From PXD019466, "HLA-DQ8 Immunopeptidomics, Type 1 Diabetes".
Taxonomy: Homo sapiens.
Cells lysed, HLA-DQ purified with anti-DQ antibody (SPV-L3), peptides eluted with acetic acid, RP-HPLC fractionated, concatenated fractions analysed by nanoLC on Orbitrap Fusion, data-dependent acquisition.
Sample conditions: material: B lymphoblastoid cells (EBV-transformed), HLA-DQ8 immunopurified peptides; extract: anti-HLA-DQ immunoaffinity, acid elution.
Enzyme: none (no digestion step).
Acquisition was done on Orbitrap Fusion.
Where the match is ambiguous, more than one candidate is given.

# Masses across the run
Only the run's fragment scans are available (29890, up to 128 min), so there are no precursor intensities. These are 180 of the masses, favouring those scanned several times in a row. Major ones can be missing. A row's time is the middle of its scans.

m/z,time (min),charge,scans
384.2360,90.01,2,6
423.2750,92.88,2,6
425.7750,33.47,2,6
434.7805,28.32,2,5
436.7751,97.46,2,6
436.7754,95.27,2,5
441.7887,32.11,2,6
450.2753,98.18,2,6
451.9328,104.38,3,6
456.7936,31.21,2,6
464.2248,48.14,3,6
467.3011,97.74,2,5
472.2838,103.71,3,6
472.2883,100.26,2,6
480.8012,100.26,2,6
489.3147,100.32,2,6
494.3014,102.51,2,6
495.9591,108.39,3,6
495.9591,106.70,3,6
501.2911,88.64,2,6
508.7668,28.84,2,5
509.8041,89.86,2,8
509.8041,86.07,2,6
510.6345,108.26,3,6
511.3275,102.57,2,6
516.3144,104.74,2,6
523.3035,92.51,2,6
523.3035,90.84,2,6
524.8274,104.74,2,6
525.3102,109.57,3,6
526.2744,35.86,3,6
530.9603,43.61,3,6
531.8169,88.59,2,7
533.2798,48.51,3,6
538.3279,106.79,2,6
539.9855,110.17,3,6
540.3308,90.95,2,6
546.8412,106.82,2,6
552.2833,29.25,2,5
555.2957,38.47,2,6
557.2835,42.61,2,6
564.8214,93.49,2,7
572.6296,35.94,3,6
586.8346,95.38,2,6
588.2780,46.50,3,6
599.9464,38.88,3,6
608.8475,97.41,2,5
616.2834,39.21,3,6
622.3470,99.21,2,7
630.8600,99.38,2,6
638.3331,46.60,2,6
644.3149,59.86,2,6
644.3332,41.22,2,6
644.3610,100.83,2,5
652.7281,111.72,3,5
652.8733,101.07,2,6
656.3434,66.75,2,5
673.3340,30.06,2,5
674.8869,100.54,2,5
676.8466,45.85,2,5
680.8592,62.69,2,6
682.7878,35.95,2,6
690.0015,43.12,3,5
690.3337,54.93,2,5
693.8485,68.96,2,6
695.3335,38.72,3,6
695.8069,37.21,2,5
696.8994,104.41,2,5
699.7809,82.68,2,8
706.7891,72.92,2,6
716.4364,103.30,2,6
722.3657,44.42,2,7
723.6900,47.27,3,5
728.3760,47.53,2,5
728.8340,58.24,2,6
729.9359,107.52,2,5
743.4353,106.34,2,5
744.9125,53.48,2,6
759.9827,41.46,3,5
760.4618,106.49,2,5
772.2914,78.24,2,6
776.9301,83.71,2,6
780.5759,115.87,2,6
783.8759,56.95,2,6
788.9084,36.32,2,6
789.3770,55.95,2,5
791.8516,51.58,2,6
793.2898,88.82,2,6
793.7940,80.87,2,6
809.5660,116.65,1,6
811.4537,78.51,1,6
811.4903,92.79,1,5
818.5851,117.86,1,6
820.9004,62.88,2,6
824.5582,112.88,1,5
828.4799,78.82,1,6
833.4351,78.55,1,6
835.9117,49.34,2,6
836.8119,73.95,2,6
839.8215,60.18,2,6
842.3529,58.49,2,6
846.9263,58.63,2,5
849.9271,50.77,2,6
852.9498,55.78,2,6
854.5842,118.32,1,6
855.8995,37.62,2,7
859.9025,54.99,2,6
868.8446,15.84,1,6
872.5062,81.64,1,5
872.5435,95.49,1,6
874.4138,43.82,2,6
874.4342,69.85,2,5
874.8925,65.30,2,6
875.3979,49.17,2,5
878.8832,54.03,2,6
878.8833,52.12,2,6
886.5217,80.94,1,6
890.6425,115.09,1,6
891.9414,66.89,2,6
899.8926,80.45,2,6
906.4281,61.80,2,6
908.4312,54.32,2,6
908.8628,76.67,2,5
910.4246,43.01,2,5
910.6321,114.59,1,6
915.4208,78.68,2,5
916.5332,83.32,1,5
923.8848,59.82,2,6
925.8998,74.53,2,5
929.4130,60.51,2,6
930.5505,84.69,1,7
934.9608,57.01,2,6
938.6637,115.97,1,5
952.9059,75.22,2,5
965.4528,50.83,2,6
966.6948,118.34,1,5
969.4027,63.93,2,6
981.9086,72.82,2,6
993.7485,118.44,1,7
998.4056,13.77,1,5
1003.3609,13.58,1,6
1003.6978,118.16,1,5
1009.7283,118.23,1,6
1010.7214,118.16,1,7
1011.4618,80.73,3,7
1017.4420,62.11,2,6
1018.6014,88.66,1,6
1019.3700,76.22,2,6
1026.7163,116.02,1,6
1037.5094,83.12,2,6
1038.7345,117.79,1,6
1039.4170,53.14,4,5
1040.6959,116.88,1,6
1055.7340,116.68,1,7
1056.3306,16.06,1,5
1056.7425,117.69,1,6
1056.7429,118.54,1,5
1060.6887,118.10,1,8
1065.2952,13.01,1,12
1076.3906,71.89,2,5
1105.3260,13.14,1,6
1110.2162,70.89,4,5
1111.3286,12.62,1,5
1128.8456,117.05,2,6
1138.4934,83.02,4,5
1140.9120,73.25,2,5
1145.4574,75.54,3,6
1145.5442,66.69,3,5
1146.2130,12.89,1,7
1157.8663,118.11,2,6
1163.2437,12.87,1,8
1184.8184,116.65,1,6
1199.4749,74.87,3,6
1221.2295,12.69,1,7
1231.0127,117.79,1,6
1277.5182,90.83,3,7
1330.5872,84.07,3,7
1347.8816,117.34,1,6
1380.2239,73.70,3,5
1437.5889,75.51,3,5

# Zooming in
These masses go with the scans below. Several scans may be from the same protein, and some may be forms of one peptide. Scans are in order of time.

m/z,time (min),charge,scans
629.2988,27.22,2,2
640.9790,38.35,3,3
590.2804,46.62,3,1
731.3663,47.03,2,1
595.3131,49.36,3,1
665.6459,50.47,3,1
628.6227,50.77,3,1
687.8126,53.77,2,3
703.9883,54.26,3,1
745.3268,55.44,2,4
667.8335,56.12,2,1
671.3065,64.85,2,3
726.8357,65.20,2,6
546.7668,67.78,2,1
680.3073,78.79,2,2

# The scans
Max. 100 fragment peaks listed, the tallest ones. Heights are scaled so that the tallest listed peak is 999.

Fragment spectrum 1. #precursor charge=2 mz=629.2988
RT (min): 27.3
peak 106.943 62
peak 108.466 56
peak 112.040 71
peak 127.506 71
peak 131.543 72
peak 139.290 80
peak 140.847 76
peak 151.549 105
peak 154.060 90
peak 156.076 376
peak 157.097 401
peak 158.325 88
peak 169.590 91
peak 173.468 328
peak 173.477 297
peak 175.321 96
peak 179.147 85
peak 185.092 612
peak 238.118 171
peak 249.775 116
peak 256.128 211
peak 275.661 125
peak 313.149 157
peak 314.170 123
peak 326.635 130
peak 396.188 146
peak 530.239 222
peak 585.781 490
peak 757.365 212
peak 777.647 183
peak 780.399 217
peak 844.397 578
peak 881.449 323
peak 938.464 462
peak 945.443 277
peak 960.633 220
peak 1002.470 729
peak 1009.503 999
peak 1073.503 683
Peptide call: SPAGTSVQNM[Oxidation]LH (confidence 99%)
Protein: Lysosomal acid lipase/cholesteryl ester hydrolase (LIPA, P38571)
Ions assigned: {"y1": 156.076, "a2": 157.097, "b2": 185.092, "b3-H2O": 238.118, "b3": 256.128, "b4": 313.149, "b5-H2O": 396.188, "y4": 530.239, "y11 2+": 585.781, "y6": 757.365, "y7-CH4SO": 780.399, "y7": 844.397, "y8-CH4SO": 881.449, "y9-CH4SO": 938.464, "y8": 945.443, "y9": 1002.470, "y10-CH4SO": 1009.503, "y10": 1073.503}

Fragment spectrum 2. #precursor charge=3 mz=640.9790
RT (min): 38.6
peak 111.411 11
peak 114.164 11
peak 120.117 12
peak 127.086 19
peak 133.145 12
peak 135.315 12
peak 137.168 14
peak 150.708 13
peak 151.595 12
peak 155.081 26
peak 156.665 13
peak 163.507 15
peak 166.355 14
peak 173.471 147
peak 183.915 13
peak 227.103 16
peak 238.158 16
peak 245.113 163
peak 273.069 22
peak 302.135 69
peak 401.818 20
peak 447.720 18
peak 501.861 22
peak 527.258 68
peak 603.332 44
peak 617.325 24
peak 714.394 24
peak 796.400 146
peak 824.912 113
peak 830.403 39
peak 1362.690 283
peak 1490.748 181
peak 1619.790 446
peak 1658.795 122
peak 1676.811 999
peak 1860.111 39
Peptide call: SPRGEPRAPWVEQEGPE (confidence 90%)
Protein: HLA class I histocompatibility antigen, C alpha chain (HLA-C, P10321)
Ions assigned: {"int(GP-CO)": 127.086, "int(GP)": 155.081, "y2-H2O": 227.103, "y2": 245.113, "y3": 302.135, "b5": 527.258, "b11 2+": 617.325, "b15-NH3 2+": 830.403, "b12": 1362.690, "b13": 1490.748, "b14": 1619.790, "b15-H2O": 1658.795, "b15": 1676.811}

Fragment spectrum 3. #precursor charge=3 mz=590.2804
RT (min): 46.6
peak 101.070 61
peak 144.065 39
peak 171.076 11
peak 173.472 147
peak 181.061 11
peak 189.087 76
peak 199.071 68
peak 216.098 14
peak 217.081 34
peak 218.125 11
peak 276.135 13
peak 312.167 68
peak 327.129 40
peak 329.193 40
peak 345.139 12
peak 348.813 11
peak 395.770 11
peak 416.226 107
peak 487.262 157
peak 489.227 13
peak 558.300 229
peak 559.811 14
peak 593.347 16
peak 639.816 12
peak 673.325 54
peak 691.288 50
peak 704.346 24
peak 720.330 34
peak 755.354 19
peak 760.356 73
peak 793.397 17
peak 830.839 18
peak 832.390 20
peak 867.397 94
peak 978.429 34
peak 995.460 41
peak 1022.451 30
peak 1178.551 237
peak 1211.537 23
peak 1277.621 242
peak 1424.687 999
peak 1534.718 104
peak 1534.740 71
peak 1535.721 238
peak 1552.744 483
Peptide call: DTQFVRFDSDAASPRG (confidence 99%)
Protein: HLA class I histocompatibility antigen, C alpha chain (HLA-C, P10321)
Ions assigned: {"immonium Q": 101.070, "a2": 189.087, "b2-H2O": 199.071, "b2": 217.081, "int(QF)": 276.135, "y3-NH3": 312.167, "b3-H2O": 327.129, "y3": 329.193, "b3": 345.139, "y4": 416.226, "y5": 487.262, "y6": 558.300, "y7": 673.325, "y8": 760.356, "y10": 1022.451, "y11": 1178.551, "b10": 1211.537, "y12": 1277.621, "y13": 1424.687, "y14-H2O": 1534.740, "y14-NH3": 1535.721, "y14": 1552.744}

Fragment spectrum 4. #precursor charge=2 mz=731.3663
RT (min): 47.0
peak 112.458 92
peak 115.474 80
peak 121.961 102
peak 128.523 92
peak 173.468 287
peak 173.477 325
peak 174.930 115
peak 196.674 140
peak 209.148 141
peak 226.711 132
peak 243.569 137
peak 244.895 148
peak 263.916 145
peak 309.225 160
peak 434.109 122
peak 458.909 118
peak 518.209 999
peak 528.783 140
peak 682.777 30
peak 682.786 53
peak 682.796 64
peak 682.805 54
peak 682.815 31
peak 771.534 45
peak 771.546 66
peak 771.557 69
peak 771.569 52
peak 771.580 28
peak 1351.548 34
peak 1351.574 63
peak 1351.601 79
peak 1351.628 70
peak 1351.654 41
Peptide call: no confident match

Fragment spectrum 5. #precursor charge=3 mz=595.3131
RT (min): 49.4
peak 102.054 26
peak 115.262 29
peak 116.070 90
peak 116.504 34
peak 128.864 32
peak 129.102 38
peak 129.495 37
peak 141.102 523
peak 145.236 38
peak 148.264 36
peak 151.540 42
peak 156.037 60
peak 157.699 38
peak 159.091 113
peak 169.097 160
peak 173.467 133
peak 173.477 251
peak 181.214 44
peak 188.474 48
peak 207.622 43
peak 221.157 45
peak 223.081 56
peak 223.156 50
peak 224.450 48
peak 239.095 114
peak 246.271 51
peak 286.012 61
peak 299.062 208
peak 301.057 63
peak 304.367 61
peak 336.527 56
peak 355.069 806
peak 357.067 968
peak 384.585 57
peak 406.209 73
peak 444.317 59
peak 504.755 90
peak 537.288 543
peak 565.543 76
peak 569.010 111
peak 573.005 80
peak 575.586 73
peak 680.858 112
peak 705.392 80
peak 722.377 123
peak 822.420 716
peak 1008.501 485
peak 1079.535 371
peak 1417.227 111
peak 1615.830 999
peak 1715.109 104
Peptide call: APPGTPAIAWGEVPRHQ (confidence 90%)
Protein: Interleukin-27 receptor subunit alpha (IL27RA, Q6UWB1)
Ions assigned: {"immonium E": 102.054, "a2": 141.102, "immonium W": 159.091, "b2": 169.097, "b5-H2O": 406.209, "y8 2+": 504.755, "y4": 537.288, "y12 2+": 680.858, "b8": 705.392, "y13-H2O 2+": 722.377, "y7": 822.420, "y8": 1008.501, "y9": 1079.535, "y15": 1615.830}

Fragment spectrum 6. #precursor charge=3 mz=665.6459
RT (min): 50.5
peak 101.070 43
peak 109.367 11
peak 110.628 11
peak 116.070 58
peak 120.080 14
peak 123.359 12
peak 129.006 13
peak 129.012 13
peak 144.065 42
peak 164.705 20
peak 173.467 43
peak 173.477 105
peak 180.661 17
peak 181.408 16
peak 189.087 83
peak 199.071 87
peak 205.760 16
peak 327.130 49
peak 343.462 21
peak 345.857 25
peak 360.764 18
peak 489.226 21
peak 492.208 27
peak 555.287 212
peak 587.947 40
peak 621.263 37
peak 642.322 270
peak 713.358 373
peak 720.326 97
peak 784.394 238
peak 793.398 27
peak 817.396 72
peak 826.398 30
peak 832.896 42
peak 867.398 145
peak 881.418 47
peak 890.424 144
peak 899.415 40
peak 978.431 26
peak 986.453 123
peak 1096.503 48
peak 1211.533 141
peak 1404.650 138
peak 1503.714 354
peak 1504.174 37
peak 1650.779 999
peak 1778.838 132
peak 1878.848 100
Against scan 3, this peptide measures about 226.10 Da heavier. Recurring here: that scan's b10. Moved by the same mass: scan 3's y3 to 555.287 (y5 here), y4 to 642.322 (y6 here), y5 to 713.358 (y7 here), y6 to 784.394 (y8 here), y7 to 899.415 (y9 here).
Peptide call: DTQFVRFDSDAASPRGEP (confidence 99%)
Protein: HLA class I histocompatibility antigen, C alpha chain (HLA-C, P10321)
Ions assigned: {"immonium Q": 101.070, "y1": 116.070, "immonium F": 120.080, "a2": 189.087, "b2-H2O": 199.071, "b3-H2O": 327.130, "b4": 492.208, "y5": 555.287, "y6": 642.322, "y7": 713.358, "y8": 784.394, "b16-NH3 2+": 867.398, "y9-H2O": 881.418, "y9": 899.415, "y10": 986.453, "b9": 1096.503, "b10": 1211.533, "y13": 1404.650, "y14": 1503.714, "y15": 1650.779, "y16": 1778.838}

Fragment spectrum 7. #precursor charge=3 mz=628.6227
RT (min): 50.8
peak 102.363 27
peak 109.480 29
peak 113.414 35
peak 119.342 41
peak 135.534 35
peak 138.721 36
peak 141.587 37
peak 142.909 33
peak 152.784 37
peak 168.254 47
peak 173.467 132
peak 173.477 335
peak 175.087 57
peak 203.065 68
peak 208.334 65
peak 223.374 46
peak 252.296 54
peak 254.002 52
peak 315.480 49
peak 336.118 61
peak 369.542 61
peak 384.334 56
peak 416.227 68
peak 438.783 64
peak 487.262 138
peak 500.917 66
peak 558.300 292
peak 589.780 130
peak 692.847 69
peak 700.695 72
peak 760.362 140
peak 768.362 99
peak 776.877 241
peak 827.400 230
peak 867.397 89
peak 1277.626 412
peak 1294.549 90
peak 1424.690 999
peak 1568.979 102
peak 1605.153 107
Relative to scan 3, the neutral mass is about 115.03 Da heavier. Shared peaks include that scan's y4, y5, y6, y8, y12 and y13.
Peptide call: DDTQFVRFDSDAASPRG (confidence 99%)
Protein: HLA class I histocompatibility antigen, C alpha chain (HLA-C, P10321)
Ions assigned: {"a2": 203.065, "y4": 416.227, "y5": 487.262, "y6": 558.300, "y11 2+": 589.780, "y8": 760.362, "y14-NH3 2+": 768.362, "y14 2+": 776.877, "y15 2+": 827.400, "y12": 1277.626, "y13": 1424.690}

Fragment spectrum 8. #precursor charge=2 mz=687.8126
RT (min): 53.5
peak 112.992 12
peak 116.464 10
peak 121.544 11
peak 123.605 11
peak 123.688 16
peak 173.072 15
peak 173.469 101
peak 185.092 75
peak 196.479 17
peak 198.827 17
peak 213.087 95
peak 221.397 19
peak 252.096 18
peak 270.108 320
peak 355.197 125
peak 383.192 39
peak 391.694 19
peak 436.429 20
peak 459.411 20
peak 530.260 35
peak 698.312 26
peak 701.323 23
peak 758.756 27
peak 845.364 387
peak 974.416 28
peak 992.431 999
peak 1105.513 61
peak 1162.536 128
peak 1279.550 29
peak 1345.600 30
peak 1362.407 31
Peptide call: DPGIFPRAEEDE (confidence 90%)
Protein: Palmitoyltransferase ZDHHC5 (ZDHHC5, Q9C0B5)
Ions assigned: {"a2": 185.092, "b2": 213.087, "b3-H2O": 252.096, "b3": 270.108, "a4": 355.197, "b4": 383.192, "b5": 530.260, "int(PRAEED)": 698.312, "y7": 845.364, "y8-H2O": 974.416, "y8": 992.431, "y9": 1105.513, "y10": 1162.536}

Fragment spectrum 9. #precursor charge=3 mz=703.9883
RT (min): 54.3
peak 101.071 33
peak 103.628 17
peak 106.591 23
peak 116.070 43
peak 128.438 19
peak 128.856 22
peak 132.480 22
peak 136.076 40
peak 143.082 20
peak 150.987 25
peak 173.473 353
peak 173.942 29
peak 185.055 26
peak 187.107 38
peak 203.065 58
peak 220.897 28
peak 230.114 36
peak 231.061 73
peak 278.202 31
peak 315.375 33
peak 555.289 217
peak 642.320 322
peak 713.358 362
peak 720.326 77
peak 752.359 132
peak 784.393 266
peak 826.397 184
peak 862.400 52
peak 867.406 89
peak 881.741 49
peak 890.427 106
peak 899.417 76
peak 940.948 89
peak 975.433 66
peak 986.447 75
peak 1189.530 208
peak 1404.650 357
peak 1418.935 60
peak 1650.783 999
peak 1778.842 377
Against scan 6, the neutral mass is about 115.03 Da heavier. Shared peaks include scan 6's y6, y7, y8, y9, y10, y13, y15 and y16.
Peptide call: DDTQFVRFDSDAASPRGEP (confidence 99%)
Protein: HLA class I histocompatibility antigen, C alpha chain (HLA-C, P10321)
Ions assigned: {"immonium Q": 101.071, "y1": 116.070, "int(AA)": 143.082, "a2": 203.065, "int(TQ)": 230.114, "b2": 231.061, "y5": 555.289, "y6": 642.320, "y7": 713.358, "y14 2+": 752.359, "y8": 784.393, "b7": 862.400, "y9": 899.417, "y10": 986.447, "y13": 1404.650, "y15": 1650.783, "y16": 1778.842}

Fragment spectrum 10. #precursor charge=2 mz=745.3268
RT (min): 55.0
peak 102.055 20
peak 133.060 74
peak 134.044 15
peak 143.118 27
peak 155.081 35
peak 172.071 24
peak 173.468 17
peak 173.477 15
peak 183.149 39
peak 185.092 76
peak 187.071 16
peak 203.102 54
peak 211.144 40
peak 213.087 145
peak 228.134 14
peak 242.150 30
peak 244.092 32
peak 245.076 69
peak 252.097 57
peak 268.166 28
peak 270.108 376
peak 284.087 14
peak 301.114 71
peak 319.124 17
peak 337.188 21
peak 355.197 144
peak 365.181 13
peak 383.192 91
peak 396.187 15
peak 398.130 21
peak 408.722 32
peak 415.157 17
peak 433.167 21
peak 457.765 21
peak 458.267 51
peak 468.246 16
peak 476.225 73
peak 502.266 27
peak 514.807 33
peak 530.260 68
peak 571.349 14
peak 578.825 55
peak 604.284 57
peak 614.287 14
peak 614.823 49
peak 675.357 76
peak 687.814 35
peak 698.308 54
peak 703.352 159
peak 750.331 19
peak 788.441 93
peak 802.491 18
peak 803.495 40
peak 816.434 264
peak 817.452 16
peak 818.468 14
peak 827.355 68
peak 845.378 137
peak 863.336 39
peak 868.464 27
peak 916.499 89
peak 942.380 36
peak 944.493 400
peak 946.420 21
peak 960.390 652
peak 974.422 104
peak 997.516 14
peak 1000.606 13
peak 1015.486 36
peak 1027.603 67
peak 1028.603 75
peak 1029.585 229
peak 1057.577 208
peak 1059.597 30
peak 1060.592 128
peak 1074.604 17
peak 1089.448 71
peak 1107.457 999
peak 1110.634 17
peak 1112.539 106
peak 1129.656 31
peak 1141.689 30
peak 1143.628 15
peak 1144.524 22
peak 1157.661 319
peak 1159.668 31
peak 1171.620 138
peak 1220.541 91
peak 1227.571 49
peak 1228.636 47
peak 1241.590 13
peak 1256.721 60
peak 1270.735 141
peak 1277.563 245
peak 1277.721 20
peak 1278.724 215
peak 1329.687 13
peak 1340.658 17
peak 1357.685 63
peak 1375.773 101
Relative to scan 8, this peptide measures about 115.03 Da heavier. Recurring here: that scan's b2, b3, b4 and b5. Moved by the same mass: scan 8's y7 to 960.390 (y8 here), y8 to 1107.457 (y9 here), y9 to 1220.541 (y10 here), y10 to 1277.563 (y11 here).
Peptide call: DPGIFPRAEEDED (confidence 99%)
Protein: Palmitoyltransferase ZDHHC5 (ZDHHC5, Q9C0B5)
Ions assigned: {"immonium E": 102.055, "y1": 134.044, "a2": 185.092, "b2": 213.087, "y2-H2O": 245.076, "b3-H2O": 252.097, "int(PGI)": 268.166, "b3": 270.108, "a4": 355.197, "b4-H2O": 365.181, "b4": 383.192, "a5": 502.266, "b5": 530.260, "b11 2+": 614.287, "y12 2+": 687.814, "int(PRAEED)": 698.308, "y7": 863.336, "y8-H2O": 942.380, "y8": 960.390, "y9-H2O": 1089.448, "y9": 1107.457, "b10": 1112.539, "y10": 1220.541, "b11": 1227.571, "y11": 1277.563}

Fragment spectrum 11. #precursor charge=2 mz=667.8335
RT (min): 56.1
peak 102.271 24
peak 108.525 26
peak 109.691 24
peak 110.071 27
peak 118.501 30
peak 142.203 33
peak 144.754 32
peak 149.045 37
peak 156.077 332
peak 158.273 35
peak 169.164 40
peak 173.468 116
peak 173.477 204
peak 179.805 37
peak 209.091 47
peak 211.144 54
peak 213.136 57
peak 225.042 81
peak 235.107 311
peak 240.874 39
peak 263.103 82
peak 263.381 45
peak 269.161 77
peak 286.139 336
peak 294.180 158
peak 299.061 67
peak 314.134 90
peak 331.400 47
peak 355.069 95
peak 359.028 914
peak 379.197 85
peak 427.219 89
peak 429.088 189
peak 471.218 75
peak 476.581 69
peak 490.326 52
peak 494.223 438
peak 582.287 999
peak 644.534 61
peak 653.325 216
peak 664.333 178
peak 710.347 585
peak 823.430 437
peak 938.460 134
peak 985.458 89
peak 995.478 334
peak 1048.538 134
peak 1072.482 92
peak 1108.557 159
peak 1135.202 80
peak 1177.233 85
Peptide call: EPLGDLGAPSELH (confidence 99%)
Protein: Interleukin-27 receptor subunit alpha (IL27RA, Q6UWB1)
Ions assigned: {"immonium H": 110.071, "y1": 156.077, "b2-H2O": 209.091, "int(PL)": 211.144, "y2": 269.161, "int(LGD)": 286.139, "int(PSE)": 314.134, "b4-H2O": 379.197, "int(PSEL)": 427.219, "b5-H2O": 494.223, "y5": 582.287, "y6": 653.325, "b7-H2O": 664.333, "y7": 710.347, "y8": 823.430, "y9": 938.460, "y10": 995.478, "y11": 1108.557}

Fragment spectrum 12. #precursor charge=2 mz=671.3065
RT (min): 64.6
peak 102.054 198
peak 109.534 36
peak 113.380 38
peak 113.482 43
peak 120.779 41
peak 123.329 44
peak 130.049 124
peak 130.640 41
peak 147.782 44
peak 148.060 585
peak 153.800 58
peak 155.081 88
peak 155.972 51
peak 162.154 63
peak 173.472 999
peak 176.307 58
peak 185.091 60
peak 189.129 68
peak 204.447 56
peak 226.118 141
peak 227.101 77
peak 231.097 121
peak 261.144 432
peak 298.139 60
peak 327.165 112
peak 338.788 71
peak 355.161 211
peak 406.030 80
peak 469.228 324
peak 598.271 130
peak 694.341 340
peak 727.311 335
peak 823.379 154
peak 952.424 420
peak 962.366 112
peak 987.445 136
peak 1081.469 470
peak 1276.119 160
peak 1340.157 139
Peptide call: GPAEPELEEELE (confidence 99%)
Protein: Tumor necrosis factor receptor superfamily member 8 (TNFRSF8, P28908)
Ions assigned: {"immonium E": 102.054, "y1-H2O": 130.049, "y1": 148.060, "b2": 155.081, "b3": 226.118, "int(EP)": 227.101, "y2": 261.144, "int(PAE)": 298.139, "a4": 327.165, "b4": 355.161, "int(EPEL)": 469.228, "int(PELEE)": 598.271, "b7": 694.341, "int(PELEEE)": 727.311, "b8": 823.379, "b9": 952.424, "y8": 987.445, "b10": 1081.469}

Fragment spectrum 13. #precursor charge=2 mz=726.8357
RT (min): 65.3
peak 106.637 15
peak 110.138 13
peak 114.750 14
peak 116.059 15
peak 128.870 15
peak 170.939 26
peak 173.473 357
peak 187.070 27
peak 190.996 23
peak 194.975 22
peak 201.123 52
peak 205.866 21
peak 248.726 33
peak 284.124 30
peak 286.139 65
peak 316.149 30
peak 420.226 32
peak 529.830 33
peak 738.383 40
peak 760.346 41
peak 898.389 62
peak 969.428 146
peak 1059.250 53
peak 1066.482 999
Peptide call: unknown

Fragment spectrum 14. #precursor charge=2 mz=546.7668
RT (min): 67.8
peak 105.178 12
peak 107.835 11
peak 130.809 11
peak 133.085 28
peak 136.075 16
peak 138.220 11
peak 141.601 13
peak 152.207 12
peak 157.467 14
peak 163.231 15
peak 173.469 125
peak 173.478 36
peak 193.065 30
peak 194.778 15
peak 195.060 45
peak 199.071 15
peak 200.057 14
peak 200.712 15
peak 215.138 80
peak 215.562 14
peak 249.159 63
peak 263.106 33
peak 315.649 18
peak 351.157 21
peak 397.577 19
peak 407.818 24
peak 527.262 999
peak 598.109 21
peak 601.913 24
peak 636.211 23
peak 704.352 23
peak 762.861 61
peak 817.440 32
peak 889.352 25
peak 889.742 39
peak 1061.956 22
Peptide call: no reliable match

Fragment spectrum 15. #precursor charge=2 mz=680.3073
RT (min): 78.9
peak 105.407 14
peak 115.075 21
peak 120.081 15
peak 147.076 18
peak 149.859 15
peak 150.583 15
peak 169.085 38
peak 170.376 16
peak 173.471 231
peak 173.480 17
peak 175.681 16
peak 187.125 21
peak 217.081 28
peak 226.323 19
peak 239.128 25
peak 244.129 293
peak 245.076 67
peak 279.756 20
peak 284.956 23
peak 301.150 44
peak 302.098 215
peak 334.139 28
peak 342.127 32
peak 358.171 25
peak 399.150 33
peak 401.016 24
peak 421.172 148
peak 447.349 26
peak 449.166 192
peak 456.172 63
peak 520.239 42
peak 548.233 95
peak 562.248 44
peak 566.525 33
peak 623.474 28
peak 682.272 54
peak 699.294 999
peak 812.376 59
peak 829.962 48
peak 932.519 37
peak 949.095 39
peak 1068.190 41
Peptide call: DEGFVIPDEGGPQ (confidence 99%)
Protein: Microtubule-associated protein RP/EB family member 1 (MAPRE1, Q15691)
Ions assigned: {"immonium F": 120.081, "y1": 147.076, "a2": 217.081, "y2": 244.129, "b2": 245.076, "y3": 301.150, "b3": 302.098, "int(EGF)": 334.139, "int(PDE)": 342.127, "y4": 358.171, "int(PDEG)": 399.150, "a4": 421.172, "b4": 449.166, "int(PDEGG)": 456.172, "a5": 520.239, "b5": 548.233, "y7-NH3": 682.272, "y7": 699.294, "y8": 812.376}

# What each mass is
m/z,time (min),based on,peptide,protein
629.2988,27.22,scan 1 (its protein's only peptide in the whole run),SPAGTSVQNM[Oxidation]LH,LIPA (rests on one peptide)
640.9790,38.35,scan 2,SPRGEPRAPWVEQEGPE,HLA-C
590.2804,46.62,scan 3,DTQFVRFDSDAASPRG,HLA-C
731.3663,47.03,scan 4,unknown,-
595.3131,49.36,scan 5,APPGTPAIAWGEVPRHQ,IL27RA
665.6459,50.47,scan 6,DTQFVRFDSDAASPRGEP,HLA-C
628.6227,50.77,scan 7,DDTQFVRFDSDAASPRG,HLA-C
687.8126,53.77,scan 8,DPGIFPRAEEDE,ZDHHC5
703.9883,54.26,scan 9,DDTQFVRFDSDAASPRGEP,HLA-C
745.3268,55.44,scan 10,DPGIFPRAEEDED,ZDHHC5
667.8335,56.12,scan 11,EPLGDLGAPSELH,IL27RA
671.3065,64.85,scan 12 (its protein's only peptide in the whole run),GPAEPELEEELE,TNFRSF8 (rests on one peptide)
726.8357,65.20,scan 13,unknown,-
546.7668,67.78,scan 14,unknown,-
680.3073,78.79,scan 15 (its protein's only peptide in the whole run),DEGFVIPDEGGPQ,MAPRE1 (rests on one peptide)

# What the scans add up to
- Scans 2, 3, 6, 7 and 9: 5 peptides of HLA class I histocompatibility antigen, C alpha chain (HLA-C, P10321). These scans cover residues 53-82 of its 366 residues.
- Scans 5 and 11: 2 peptides of Interleukin-27 receptor subunit alpha (IL27RA, Q6UWB1). These scans cover residues 55-67 and 428-444 of its 636 residues.
- Scans 8 and 10: 2 peptides of Palmitoyltransferase ZDHHC5 (ZDHHC5, Q9C0B5). These scans cover residues 69-81 of its 715 residues.